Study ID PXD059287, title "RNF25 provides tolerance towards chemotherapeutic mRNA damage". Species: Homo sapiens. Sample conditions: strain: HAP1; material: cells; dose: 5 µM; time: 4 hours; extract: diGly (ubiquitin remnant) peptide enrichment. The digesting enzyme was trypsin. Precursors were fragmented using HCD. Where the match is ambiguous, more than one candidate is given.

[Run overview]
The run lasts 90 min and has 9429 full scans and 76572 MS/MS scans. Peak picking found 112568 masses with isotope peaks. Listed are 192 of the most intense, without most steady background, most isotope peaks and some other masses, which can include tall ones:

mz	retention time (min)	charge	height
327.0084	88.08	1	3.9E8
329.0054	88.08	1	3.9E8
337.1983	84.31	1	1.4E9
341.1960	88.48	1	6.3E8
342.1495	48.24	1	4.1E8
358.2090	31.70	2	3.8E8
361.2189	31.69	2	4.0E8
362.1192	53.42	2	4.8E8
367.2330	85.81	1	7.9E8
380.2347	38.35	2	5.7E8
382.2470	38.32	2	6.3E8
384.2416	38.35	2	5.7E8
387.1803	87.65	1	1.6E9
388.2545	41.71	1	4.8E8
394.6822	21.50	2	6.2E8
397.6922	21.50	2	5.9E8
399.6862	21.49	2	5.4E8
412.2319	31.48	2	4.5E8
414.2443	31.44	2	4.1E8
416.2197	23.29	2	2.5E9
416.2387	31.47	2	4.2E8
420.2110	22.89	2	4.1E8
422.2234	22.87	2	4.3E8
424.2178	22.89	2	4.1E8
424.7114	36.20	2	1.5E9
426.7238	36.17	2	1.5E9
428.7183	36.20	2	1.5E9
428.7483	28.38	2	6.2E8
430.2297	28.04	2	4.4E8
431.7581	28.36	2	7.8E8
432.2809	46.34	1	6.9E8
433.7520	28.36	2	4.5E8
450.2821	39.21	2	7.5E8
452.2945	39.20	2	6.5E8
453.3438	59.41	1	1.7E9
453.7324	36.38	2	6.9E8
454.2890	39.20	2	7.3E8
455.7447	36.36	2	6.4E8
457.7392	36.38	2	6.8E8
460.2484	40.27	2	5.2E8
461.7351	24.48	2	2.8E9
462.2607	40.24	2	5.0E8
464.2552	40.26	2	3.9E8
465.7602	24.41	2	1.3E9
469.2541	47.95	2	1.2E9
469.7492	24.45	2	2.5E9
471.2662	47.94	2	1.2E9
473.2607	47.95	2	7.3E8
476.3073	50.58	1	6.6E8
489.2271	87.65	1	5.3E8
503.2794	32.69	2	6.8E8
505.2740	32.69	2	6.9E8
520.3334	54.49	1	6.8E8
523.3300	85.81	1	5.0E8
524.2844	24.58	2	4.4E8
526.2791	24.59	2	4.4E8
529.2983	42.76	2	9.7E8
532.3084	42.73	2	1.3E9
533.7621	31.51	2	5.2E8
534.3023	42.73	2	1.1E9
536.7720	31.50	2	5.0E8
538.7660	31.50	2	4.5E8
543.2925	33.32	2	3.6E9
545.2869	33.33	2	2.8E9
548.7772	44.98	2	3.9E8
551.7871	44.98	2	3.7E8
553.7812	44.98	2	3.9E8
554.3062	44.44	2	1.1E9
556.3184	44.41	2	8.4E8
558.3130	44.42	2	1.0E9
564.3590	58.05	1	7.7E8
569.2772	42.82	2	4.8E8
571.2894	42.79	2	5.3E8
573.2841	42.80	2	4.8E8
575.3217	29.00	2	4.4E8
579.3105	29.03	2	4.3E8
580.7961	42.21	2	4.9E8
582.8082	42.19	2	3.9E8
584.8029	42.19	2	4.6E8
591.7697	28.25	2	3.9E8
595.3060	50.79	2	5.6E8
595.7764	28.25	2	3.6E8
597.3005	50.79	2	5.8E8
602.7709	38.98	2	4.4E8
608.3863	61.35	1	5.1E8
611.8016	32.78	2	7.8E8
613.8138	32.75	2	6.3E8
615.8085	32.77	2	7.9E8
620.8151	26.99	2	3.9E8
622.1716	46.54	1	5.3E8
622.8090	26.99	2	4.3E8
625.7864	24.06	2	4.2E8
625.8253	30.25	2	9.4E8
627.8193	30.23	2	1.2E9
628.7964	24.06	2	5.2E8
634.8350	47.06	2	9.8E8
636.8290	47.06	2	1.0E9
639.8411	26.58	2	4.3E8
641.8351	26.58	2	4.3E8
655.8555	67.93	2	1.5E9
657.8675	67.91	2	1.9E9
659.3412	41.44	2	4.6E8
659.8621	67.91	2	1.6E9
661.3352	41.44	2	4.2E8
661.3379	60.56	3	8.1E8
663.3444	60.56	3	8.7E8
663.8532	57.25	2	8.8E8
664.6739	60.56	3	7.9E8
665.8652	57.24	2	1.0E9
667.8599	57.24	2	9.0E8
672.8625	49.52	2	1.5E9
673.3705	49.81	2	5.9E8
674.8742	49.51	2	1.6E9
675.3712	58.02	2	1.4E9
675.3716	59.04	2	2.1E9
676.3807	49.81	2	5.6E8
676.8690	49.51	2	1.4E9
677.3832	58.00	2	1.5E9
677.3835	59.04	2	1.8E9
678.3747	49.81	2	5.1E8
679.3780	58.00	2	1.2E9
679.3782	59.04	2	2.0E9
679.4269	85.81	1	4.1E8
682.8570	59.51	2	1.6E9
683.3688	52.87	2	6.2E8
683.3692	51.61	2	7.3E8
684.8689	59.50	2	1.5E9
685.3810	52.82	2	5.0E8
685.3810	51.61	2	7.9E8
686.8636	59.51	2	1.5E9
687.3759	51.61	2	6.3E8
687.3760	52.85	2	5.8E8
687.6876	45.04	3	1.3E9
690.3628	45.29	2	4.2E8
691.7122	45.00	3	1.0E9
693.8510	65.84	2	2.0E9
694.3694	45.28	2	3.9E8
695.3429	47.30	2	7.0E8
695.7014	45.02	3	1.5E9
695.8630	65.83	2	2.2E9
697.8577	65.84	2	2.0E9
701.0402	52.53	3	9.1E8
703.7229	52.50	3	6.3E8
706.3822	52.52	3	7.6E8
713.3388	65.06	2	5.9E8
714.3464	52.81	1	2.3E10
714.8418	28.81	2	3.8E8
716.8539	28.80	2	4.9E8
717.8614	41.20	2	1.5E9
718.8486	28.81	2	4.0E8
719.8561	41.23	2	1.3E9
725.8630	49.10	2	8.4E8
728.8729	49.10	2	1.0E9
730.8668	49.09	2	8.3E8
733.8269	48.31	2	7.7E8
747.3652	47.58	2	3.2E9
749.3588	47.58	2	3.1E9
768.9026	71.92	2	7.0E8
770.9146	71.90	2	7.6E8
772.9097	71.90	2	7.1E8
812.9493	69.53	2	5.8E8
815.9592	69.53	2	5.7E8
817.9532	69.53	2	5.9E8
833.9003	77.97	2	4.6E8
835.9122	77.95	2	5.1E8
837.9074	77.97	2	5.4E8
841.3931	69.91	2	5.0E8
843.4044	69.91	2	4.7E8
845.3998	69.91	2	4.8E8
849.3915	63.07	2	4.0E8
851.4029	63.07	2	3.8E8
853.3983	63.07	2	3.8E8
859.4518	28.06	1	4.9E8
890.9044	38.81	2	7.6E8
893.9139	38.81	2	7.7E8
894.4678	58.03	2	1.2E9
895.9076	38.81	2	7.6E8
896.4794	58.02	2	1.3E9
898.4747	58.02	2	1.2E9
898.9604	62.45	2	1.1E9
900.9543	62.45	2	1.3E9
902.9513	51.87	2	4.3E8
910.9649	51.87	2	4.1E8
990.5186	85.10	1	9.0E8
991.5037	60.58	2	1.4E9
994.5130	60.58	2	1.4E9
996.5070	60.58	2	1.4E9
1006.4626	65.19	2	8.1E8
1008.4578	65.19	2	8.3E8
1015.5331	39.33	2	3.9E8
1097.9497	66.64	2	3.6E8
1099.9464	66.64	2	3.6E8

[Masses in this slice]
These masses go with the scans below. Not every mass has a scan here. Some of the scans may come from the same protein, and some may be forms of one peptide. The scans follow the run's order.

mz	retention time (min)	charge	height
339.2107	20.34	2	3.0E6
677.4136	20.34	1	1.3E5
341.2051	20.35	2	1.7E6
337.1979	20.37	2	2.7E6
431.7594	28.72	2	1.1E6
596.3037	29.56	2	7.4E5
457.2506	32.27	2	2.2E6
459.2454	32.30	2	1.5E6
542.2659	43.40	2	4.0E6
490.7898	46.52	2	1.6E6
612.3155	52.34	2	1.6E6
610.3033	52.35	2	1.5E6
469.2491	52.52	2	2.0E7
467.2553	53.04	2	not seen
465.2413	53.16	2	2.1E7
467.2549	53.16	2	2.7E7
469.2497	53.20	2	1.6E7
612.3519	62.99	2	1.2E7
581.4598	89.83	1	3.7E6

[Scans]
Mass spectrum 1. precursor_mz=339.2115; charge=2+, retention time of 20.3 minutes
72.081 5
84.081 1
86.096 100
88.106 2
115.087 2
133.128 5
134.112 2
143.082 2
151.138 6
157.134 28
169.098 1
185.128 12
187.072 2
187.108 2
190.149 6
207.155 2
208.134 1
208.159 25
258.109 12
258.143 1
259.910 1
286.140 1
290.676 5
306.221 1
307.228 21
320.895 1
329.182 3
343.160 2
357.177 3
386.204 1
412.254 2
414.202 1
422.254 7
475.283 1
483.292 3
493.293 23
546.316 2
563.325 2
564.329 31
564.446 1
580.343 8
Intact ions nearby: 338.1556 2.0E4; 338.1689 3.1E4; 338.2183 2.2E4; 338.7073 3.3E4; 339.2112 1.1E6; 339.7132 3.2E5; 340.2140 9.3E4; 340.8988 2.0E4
Top candidate: LAADVGK(+4) (prob. 0.99)
Source protein: ADP/ATP translocase 2 (SLC25A5, P05141) (or a close relative)
Peaks accounted for: 72.081 imm V; 86.096 imm L/I; 115.087 int AA-CO; 133.128 y1-H2O; 134.112 y1-NH3; 143.082 int AA; 151.138 y1; 157.134 a2; 185.128 b2; 187.072 int AD; 190.149 y2-H2O; 208.159 y2; 258.109 int AAD; 286.140 int ADV; 307.228 y3; 343.160 int ADVG; 357.177 int AADV; 422.254 y4; 475.283 y5-H2O; 493.293 y5; 546.316 y6-H2O; 564.329 y6

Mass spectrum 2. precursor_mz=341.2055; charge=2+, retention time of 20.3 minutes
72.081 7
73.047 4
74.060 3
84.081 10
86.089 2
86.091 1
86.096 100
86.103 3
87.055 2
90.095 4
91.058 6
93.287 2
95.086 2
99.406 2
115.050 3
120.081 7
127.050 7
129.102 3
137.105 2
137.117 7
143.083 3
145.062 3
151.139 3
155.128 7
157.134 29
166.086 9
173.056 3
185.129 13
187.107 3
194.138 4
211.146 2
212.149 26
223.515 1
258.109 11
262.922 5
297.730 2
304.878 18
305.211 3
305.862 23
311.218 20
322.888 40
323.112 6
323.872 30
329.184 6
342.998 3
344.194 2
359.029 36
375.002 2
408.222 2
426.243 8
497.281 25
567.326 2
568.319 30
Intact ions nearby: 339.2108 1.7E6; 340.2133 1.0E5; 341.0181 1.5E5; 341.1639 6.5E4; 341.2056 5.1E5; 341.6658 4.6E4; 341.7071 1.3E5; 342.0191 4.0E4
Relative to scan 1, this peptide measures about 3.99 Da heavier. The peaks in common include that scan's b2. Moved by the same mass: that scan's y1 to 155.128, y2 to 212.149, y3 to 311.218, y4 to 426.243, y5 to 497.281.
Top candidate: LAADVGK(+8) (prob. 0.99)
Source protein: ADP/ATP translocase 2 (SLC25A5, P05141) (or a close relative)
Peaks accounted for: 72.081 imm V; 86.096 imm L/I; 137.117 y1-H2O; 143.083 int AA; 155.128 y1; 157.134 a2; 185.129 b2; 194.138 y2-H2O; 212.149 y2; 258.109 int AAD; 311.218 y3; 426.243 y4; 497.281 y5; 568.319 y6

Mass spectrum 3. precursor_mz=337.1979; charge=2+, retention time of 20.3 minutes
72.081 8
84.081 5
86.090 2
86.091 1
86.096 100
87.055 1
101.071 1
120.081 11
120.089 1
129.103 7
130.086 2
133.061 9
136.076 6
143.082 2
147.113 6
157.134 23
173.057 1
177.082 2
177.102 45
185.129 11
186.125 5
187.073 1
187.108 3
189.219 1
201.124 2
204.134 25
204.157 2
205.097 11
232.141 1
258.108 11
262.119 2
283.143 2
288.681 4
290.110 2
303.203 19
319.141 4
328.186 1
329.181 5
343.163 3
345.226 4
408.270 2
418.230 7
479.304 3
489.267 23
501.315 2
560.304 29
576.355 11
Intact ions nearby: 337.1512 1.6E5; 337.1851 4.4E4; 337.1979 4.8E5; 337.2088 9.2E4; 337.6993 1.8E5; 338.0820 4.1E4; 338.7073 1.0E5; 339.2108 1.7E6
Compared with scan 1, the neutral mass is about 4.03 Da lighter. The peaks in common include that scan's b2. Moved by the same mass: that scan's y1 to 147.113, y2 to 204.134, y3 to 303.203, y4 to 418.230, y5 to 489.267.
Top candidate: LAADVGK (prob. 0.99)
Source protein: ADP/ATP translocase 2 (SLC25A5, P05141) (or a close relative)
Peaks accounted for: 72.081 imm V; 84.081 imm K-NH3; 86.096 imm L/I; 129.103 y1-H2O; 130.086 y1-NH3; 143.082 int AA; 147.113 y1; 157.134 a2; 185.129 b2; 186.125 y2-H2O; 187.073 int AD; 187.108 y2-NH3; 204.134 y2; 258.108 int AAD; 303.203 y3; 343.163 int ADVG; 418.230 y4; 489.267 y5; 560.304 y6

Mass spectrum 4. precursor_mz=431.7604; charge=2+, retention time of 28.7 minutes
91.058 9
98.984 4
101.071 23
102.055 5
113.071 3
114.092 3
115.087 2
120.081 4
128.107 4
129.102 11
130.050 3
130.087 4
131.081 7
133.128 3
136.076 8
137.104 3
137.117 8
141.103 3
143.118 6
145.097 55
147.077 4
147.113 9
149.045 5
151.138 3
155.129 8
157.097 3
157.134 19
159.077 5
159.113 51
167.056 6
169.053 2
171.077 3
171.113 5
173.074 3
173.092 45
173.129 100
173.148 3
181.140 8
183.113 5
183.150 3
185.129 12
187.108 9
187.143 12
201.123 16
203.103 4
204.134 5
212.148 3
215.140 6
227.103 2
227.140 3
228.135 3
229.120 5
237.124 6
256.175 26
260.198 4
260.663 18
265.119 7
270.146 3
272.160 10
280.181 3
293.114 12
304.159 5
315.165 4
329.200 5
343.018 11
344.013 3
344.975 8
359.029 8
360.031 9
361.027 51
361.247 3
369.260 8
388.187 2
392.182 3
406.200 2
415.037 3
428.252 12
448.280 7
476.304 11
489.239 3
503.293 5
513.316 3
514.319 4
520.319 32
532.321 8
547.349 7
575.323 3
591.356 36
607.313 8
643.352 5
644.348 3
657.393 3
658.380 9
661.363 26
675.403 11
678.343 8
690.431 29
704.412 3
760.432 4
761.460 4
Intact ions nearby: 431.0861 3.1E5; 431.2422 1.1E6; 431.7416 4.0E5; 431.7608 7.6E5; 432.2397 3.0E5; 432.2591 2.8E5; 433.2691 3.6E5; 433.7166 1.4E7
Top candidate: TAVAPIER(+6) (prob. 0.98)
Source protein: ADP/ATP translocase 2 (SLC25A5, P05141) (or a close relative)
Peaks accounted for: 102.055 imm E; 145.097 a2; 173.092 b2; 181.140 y1; 260.663 y4++; 272.160 b3; 503.293 y4-NH3; 520.319 y4; 591.356 y5; 690.431 y6; 761.460 y7

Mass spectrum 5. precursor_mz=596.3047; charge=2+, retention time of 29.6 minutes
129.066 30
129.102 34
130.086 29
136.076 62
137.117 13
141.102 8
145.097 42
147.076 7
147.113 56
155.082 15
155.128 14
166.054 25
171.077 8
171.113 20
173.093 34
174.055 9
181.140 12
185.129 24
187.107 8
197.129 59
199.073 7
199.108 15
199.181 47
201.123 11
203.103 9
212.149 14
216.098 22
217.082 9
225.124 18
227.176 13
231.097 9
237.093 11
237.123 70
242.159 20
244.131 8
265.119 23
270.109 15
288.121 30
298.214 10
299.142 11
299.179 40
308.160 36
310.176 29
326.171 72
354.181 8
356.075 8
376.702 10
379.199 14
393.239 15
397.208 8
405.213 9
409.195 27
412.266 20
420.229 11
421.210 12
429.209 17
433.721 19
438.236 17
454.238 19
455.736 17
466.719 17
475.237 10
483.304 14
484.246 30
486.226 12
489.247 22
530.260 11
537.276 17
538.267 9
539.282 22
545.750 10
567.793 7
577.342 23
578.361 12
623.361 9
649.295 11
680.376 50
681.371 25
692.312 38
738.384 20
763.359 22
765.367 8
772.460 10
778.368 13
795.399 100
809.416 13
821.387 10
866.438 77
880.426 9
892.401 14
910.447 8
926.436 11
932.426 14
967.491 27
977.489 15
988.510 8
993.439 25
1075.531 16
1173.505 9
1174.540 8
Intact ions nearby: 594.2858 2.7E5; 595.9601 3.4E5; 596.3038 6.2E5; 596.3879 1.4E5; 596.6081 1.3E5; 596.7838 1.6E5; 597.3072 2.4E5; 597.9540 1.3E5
Top candidate: (pyro)-QITADK(gg)QYK (prob. 0.99)
Source protein: ADP/ATP translocase 2 (SLC25A5, P05141)
Peaks accounted for: 129.102 y1-H2O; 130.086 y1-NH3; 136.076 imm Y; 147.113 y1; 197.129 a2; 225.124 b2; 270.109 int TAD-H2O; 288.121 int TAD; 308.160 b3-H2O; 310.176 y2; 326.171 b3; 379.199 b4-H2O; 397.208 b4; 421.210 y3-NH3; 429.209 int ADK(gg); 433.721 y6++; 438.236 y3; 475.237 y7-H2O++; 484.246 y7++; 530.260 int TADK(gg); 649.295 int DK(gg)QY; 680.376 y4; 778.368 y5-NH3; 795.399 y5; 866.438 y6; 967.491 y7

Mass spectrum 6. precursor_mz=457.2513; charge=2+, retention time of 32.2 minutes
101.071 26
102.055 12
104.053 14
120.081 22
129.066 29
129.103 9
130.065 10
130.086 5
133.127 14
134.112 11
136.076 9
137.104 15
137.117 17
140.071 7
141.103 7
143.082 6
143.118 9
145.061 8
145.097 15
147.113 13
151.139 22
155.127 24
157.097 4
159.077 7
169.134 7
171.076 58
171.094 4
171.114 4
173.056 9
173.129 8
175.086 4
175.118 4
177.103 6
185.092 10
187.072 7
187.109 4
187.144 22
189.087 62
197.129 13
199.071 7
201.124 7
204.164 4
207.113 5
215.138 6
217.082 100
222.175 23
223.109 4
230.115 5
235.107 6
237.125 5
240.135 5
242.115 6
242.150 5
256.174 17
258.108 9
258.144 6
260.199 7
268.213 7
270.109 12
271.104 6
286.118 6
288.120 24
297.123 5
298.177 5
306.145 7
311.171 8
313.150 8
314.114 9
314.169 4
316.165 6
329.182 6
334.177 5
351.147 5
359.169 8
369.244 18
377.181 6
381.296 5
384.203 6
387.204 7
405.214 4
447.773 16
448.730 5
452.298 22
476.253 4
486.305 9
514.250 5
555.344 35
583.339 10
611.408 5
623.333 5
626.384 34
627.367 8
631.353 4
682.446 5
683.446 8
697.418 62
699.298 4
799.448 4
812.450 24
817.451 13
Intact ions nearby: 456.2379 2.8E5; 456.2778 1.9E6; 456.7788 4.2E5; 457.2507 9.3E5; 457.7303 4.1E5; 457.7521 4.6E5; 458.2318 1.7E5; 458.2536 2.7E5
Top candidate: TDAAVSFAK(+4) (prob. 0.99)
Source protein: ADP/ATP translocase 2 (SLC25A5, P05141)
Peaks accounted for: 120.081 imm F; 133.127 y1-H2O; 134.112 y1-NH3; 151.139 y1; 189.087 a2; 199.071 b2-H2O; 204.164 y2-H2O; 217.082 b2; 222.175 y2; 240.135 int AVS-H2O; 242.150 int AAV; 258.108 int DAA; 258.144 int AVS; 270.109 b3-H2O; 288.120 b3; 306.145 int SFA; 316.165 int VSF-H2O; 329.182 int AAVS; 334.177 int VSF; 369.244 y3; 405.214 int AVSF; 555.344 y5; 626.384 y6; 697.418 y7; 812.450 y8

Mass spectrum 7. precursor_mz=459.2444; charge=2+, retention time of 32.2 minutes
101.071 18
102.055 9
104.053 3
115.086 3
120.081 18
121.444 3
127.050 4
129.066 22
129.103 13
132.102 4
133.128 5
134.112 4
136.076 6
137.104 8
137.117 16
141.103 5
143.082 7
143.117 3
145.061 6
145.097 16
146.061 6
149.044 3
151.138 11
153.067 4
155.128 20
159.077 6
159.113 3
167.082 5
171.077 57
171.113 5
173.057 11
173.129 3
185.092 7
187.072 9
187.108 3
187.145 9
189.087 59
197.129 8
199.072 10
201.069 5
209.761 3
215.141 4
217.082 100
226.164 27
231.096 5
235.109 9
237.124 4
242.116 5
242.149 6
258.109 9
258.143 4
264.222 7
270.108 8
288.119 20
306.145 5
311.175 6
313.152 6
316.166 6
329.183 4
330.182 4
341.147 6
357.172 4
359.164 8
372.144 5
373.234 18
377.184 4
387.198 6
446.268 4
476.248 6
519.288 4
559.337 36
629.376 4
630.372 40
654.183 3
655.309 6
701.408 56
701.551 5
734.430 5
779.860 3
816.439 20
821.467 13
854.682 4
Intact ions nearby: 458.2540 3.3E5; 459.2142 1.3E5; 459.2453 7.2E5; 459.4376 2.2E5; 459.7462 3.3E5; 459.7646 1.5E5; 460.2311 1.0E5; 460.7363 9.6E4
Against scan 6, the neutral mass is about 3.99 Da heavier. Recurring here: scan 6's b2 and b3. Shifted by that mass: that scan's y1 to 155.128, y2 to 226.164, y3 to 373.234, y5 to 559.337, y6 to 630.372.
Top candidate: TDAAVSFAK(+8) (prob. 0.99)
Source protein: ADP/ATP translocase 2 (SLC25A5, P05141)
Peaks accounted for: 115.086 int AA-CO; 120.081 imm F; 137.117 y1-H2O; 143.082 int AA; 143.117 int AV-CO; 155.128 y1; 159.077 int DA-CO; 159.113 int VS-CO; 171.113 int AV; 187.072 int DA; 187.108 int VS; 189.087 a2; 199.072 b2-H2O; 217.082 b2; 226.164 y2; 235.109 int SF; 242.149 int AAV; 258.109 int DAA; 270.108 b3-H2O; 288.119 b3; 306.145 int SFA; 329.183 int AAVS; 341.147 b4-H2O; 373.234 y3; 559.337 y5; 630.372 y6; 701.408 y7; 816.439 y8

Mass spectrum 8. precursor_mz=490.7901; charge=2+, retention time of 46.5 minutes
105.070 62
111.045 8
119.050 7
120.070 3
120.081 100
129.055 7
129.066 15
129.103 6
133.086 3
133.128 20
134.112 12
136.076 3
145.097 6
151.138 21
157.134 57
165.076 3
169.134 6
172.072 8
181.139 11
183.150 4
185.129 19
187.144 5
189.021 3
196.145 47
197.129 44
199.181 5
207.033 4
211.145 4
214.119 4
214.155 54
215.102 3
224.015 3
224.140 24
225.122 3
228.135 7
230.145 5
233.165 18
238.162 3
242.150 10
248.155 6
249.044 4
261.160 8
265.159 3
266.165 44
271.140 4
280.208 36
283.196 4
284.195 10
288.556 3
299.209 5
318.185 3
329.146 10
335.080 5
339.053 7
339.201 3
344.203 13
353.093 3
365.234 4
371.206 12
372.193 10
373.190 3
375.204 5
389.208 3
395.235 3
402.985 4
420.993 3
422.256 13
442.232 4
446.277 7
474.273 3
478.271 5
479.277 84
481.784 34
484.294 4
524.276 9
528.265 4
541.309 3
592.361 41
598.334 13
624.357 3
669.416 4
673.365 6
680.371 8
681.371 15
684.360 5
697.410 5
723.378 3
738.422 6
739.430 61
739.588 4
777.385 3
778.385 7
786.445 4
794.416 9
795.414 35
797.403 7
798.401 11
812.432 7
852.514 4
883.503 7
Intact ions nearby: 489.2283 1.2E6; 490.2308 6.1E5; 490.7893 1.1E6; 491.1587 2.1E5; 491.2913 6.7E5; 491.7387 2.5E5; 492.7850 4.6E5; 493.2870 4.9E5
Top candidate: QIFLGGVDK(+4) (prob. 0.99)
Source protein: ADP/ATP translocase 2 (SLC25A5, P05141) (or a close relative)
Peaks accounted for: 120.081 imm F; 133.128 y1-H2O; 134.112 y1-NH3; 151.138 y1; 214.119 int GGV; 214.155 a2; 215.102 int VD; 224.140 b2-H2O; 225.122 b2-NH3; 228.135 int LGG; 233.165 int IF-CO; 242.150 b2; 248.155 y2-H2O; 261.160 int IF; 266.165 y2; 329.146 int GGVD; 365.234 y3; 371.206 b3-H2O; 372.193 b3-NH3; 375.204 int FLGG; 422.256 y4; 479.277 y5; 481.784 precursor-H2O++; 484.294 b4-H2O; 541.309 b5-H2O; 592.361 y6; 598.334 b6-H2O; 697.410 b7-H2O; 739.430 y7; 812.432 b8-H2O; 852.514 y8

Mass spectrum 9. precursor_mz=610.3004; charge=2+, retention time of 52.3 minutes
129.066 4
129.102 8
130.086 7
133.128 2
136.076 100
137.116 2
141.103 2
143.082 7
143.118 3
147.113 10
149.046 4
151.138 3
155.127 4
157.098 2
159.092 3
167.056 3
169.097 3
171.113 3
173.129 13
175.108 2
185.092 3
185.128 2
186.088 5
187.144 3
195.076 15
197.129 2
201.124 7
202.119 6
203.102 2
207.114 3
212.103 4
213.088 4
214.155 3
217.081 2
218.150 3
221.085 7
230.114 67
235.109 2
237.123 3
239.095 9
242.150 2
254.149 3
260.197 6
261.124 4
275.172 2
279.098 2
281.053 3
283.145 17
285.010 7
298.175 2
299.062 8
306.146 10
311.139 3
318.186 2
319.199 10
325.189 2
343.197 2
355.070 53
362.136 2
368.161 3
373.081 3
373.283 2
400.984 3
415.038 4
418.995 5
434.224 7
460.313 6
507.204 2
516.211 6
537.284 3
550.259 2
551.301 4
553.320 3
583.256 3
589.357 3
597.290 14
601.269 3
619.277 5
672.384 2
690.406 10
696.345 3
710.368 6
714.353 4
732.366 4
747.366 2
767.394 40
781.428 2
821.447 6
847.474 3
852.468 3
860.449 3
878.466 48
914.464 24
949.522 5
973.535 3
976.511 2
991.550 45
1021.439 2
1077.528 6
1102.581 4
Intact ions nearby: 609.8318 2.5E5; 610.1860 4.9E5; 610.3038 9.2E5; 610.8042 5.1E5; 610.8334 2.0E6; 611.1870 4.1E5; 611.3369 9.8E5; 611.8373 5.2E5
Top candidate: AAYFGIYDTAK (prob. 0.90)
Source protein: ADP/ATP translocase 2 (SLC25A5, P05141)
Peaks accounted for: 129.102 y1-H2O; 130.086 y1-NH3; 136.076 imm Y; 143.082 b2; 147.113 y1; 201.124 y2-NH3; 218.150 y2; 306.146 b3; 319.199 y3; 368.161 int YFG; 434.224 y4; 597.290 y5; 710.368 y6; 767.394 y7; 914.464 y8; 1077.528 y9
Probably mixed in: TQIGMTESLLK [z=2] - 230.114 b2; 260.197 y2; 343.197 b3; 373.283 y3; 460.313 y4; 589.357 y5; 690.406 y6; 821.447 y7; 878.466 y8; 991.550 y9

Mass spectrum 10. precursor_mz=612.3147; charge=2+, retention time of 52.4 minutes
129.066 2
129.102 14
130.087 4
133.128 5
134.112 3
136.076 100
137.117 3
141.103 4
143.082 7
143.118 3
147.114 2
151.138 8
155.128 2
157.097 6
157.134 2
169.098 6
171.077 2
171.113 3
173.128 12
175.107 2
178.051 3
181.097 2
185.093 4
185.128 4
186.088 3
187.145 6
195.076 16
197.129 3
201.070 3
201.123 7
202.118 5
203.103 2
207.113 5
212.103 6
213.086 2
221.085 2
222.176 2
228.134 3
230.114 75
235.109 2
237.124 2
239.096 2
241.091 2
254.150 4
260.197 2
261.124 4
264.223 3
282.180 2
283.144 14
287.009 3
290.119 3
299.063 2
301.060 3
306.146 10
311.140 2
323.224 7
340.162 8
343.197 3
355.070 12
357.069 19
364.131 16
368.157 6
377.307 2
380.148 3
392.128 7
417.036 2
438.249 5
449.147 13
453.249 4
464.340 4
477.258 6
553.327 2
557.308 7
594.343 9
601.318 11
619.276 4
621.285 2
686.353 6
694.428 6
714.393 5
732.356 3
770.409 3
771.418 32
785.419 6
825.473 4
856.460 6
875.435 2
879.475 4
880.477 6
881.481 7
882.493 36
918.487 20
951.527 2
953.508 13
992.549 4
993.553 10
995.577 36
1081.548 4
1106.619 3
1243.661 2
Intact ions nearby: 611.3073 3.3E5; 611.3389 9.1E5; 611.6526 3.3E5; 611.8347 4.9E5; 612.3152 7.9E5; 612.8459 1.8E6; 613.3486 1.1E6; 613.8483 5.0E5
Against scan 9, this peptide measures about 4.03 Da heavier. Shared peaks include scan 9's b2 and b3. Shifted by that mass: scan 9's y1 to 151.138, y2 to 222.176, y3 to 323.224, y4 to 438.249, y5 to 601.318.
Top candidate: AAYFGIYDTAK(+4) (prob. 0.99)
Source protein: ADP/ATP translocase 2 (SLC25A5, P05141)
Peaks accounted for: 133.128 y1-H2O; 134.112 y1-NH3; 136.076 imm Y; 143.082 b2; 151.138 y1; 222.176 y2; 306.146 b3; 323.224 y3; 380.148 int YDT; 438.249 y4; 601.318 y5; 714.393 y6; 771.418 y7; 918.487 y8; 1081.548 y9

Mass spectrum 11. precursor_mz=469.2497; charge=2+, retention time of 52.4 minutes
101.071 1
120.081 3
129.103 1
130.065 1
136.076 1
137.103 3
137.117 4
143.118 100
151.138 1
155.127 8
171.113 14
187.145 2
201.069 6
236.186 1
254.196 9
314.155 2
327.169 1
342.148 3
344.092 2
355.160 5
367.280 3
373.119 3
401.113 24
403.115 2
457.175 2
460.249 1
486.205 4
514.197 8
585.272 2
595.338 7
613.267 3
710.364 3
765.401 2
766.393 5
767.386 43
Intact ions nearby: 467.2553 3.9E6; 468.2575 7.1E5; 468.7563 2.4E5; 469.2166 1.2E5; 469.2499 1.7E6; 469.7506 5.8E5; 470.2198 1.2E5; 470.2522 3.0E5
Top candidate: GLGDC[+125.0477]LVK[+8.0142] (prob. 0.90)
Source protein: ADP/ATP translocase 2 (SLC25A5, P05141) (or a close relative)
Peaks accounted for: 137.117 y1-H2O; 143.118 a2; 155.127 y1; 171.113 b2; 236.186 y2-H2O; 254.196 y2; 314.155 int C[+125.0477]L-CO; 342.148 int C[+125.0477]L; 344.092 int DC[+125.0477]; 367.280 y3; 401.113 int GDC[+125.0477]; 457.175 int DC[+125.0477]L; 460.249 precursor-H2O++; 514.197 int LGDC[+125.0477]; 595.338 y4; 710.364 y5; 767.386 y6

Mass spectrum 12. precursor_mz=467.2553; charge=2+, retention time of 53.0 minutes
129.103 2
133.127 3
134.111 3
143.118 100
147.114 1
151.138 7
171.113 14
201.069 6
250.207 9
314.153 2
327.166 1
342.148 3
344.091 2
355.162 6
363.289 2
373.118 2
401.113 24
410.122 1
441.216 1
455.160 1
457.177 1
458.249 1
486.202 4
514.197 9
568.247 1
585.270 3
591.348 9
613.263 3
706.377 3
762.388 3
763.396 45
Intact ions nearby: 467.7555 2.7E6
Relative to scan 11, this peptide measures about 3.99 Da lighter. Shared peaks include scan 11's b2. Moved by the same mass: that scan's y1 to 151.138, y2 to 250.207, y3 to 363.289, y4 to 591.348, y5 to 706.377.
Top candidate: GLGDC[+125.0477]LVK[+4.0251] (prob. 0.90)
Source protein: ADP/ATP translocase 2 (SLC25A5, P05141) (or a close relative)
Peaks accounted for: 133.127 y1-H2O; 134.111 y1-NH3; 143.118 a2; 151.138 y1; 171.113 b2; 250.207 y2; 314.153 int C[+125.0477]L-CO; 342.148 int C[+125.0477]L; 344.091 int DC[+125.0477]; 363.289 y3; 401.113 int GDC[+125.0477]; 441.216 int C[+125.0477]LV; 457.177 int DC[+125.0477]L; 458.249 precursor-H2O++; 514.197 int LGDC[+125.0477]; 591.348 y4; 706.377 y5; 763.396 y6

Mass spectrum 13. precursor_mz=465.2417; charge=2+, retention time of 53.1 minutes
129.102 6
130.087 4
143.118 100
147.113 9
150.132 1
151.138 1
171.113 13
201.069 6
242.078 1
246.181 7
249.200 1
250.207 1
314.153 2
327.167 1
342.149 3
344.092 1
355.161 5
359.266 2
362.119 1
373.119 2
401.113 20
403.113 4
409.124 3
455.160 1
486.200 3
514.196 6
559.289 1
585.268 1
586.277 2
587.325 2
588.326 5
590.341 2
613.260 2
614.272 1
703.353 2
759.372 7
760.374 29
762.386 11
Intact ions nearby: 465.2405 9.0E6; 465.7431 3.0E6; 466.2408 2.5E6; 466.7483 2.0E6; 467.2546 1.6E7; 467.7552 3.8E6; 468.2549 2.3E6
Compared with scan 12, the neutral mass is about 4.03 Da lighter. Recurring here: that scan's b2. Moved by the same mass: that scan's y1 to 147.113, y2 to 246.181, y3 to 359.266, y4 to 587.325, y6 to 759.372.
Top candidate: GLGDC[+125.0477]LVK (prob. 0.90)
Source protein: ADP/ATP translocase 2 (SLC25A5, P05141) (or a close relative)
Peaks accounted for: 129.102 y1-H2O; 130.087 y1-NH3; 143.118 a2; 147.113 y1; 171.113 b2; 246.181 y2; 314.153 int C[+125.0477]L-CO; 342.149 int C[+125.0477]L; 344.092 int DC[+125.0477]; 359.266 y3; 401.113 int GDC[+125.0477]; 514.196 int LGDC[+125.0477]; 587.325 y4; 759.372 y6

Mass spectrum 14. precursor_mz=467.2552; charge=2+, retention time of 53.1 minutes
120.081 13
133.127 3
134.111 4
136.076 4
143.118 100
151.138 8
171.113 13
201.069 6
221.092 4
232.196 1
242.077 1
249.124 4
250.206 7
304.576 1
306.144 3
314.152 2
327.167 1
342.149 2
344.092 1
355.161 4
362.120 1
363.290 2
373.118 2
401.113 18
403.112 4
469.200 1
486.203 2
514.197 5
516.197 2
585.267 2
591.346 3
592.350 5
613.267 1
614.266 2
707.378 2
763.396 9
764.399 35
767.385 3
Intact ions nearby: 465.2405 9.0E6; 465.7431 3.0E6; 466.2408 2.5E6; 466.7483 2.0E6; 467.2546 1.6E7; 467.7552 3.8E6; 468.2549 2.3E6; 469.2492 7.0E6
The same precursor as scan 12 and at about the same time. Recurring here: that scan's b2, y1, y2, y3, y4 and y6.
Top candidate: GLGDC[+125.0477]LVK[+4.0251] (prob. 0.85)
Source protein: ADP/ATP translocase 2 (SLC25A5, P05141) (or a close relative)
Peaks accounted for: 133.127 y1-H2O; 134.111 y1-NH3; 143.118 a2; 151.138 y1; 171.113 b2; 232.196 y2-H2O; 250.206 y2; 314.152 int C[+125.0477]L-CO; 342.149 int C[+125.0477]L; 344.092 int DC[+125.0477]; 363.290 y3; 401.113 int GDC[+125.0477]; 514.197 int LGDC[+125.0477]; 591.346 y4; 763.396 y6

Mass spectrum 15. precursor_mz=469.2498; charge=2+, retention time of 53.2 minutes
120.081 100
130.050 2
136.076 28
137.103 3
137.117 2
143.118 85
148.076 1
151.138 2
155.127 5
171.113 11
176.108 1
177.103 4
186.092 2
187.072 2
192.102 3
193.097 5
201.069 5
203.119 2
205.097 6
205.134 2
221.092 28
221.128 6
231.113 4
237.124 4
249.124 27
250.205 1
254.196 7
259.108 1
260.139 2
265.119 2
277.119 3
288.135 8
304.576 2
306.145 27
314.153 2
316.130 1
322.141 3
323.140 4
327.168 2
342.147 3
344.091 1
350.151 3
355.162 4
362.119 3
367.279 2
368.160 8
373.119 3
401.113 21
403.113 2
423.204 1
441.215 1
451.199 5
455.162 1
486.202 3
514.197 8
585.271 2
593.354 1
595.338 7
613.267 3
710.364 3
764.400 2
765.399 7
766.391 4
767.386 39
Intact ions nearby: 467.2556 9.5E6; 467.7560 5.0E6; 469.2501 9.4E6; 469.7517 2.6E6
The same precursor as scan 11. The peaks in common include that scan's b2, y1, y2, y3, y4, y5 and y6.
Top candidate: GLGDC[+125.0477]LVK[+8.0142] (prob. 0.90)
Source protein: ADP/ATP translocase 2 (SLC25A5, P05141) (or a close relative)
Peaks accounted for: 137.117 y1-H2O; 143.118 a2; 155.127 y1; 171.113 b2; 254.196 y2; 367.279 y3; 401.113 int GDC[+125.0477]; 441.215 int C[+125.0477]LV; 514.197 int LGDC[+125.0477]; 595.338 y4; 710.364 y5; 767.386 y6

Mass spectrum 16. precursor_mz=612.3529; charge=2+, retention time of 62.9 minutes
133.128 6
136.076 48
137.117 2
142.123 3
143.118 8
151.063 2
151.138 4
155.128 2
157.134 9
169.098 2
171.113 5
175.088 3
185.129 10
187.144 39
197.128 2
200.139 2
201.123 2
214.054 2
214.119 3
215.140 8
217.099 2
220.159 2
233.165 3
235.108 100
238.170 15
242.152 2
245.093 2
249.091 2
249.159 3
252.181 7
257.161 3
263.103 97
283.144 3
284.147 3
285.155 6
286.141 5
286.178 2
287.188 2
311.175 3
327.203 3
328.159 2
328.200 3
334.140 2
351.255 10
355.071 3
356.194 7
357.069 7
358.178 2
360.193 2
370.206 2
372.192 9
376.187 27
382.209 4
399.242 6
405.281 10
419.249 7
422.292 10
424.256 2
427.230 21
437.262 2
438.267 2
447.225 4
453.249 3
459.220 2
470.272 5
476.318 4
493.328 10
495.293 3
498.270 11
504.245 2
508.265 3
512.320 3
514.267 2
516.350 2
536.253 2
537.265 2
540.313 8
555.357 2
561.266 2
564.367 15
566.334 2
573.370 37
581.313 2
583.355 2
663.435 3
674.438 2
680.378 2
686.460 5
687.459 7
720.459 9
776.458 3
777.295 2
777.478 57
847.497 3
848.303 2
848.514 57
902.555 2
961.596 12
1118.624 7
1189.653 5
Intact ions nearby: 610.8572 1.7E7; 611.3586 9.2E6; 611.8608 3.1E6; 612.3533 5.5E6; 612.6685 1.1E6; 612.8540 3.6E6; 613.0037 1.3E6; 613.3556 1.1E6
Top candidate: DFLAGGVAAAISK(+4) (prob. 0.99)
Source protein: ADP/ATP translocase 2 (SLC25A5, P05141)
Peaks accounted for: 133.128 y1-H2O; 143.118 int VA-CO; 151.138 y1; 157.134 int LA-CO; 171.113 int VA; 185.129 int LA; 201.123 int IS; 214.119 int GGV; 220.159 y2-H2O; 235.108 a2; 238.170 y2; 242.152 int LAG; 245.093 b2-H2O; 263.103 b2; 285.155 int AGGV; 327.203 int AAAI; 351.255 y3; 358.178 b3-H2O; 376.187 b3; 422.292 y4; 447.225 b4; 493.328 y5; 504.245 b5; 561.266 b6; 564.367 y6; 663.435 y7; 720.459 y8; 777.478 y9; 848.514 y10; 961.596 y11

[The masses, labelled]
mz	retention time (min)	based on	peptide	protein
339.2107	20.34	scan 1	LAADVGK(+4)	SLC25A5 (or a close relative)
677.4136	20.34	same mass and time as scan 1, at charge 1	LAADVGK(+4)	SLC25A5 (or a close relative)
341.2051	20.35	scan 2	LAADVGK(+8)	SLC25A5 (or a close relative)
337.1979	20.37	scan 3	LAADVGK	SLC25A5 (or a close relative)
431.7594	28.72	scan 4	TAVAPIER(+6)	SLC25A5 (or a close relative)
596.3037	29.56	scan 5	(pyro)-QITADK(gg)QYK	SLC25A5
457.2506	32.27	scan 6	TDAAVSFAK(+4)	SLC25A5
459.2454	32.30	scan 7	TDAAVSFAK(+8)	SLC25A5
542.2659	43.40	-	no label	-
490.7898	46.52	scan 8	QIFLGGVDK(+4)	SLC25A5 (or a close relative)
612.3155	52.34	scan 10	AAYFGIYDTAK(+4)	SLC25A5
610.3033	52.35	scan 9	AAYFGIYDTAK	SLC25A5
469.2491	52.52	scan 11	GLGDC[+125.0477]LVK[+8.0142]	SLC25A5 (or a close relative)
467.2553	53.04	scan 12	GLGDC[+125.0477]LVK[+4.0251]	SLC25A5 (or a close relative)
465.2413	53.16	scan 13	GLGDC[+125.0477]LVK	SLC25A5 (or a close relative)
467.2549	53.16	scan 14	GLGDC[+125.0477]LVK[+4.0251]	SLC25A5 (or a close relative)
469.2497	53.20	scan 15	GLGDC[+125.0477]LVK[+8.0142]	SLC25A5 (or a close relative)
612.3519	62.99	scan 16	DFLAGGVAAAISK(+4)	SLC25A5
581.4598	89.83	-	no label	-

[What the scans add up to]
- Scans 1, 2, 3, 4, 5, 6, 7, 8, 9, 10, 11, 12, 13, 14, 15 and 16: 8 peptides of ADP/ATP translocase 2 (SLC25A5, P05141). These scans cover residues 2-31, 44-52, 97-105, 141-147, 156-163 and 189-199 of its 298 residues. 4 of the peptides could also come from a close relative.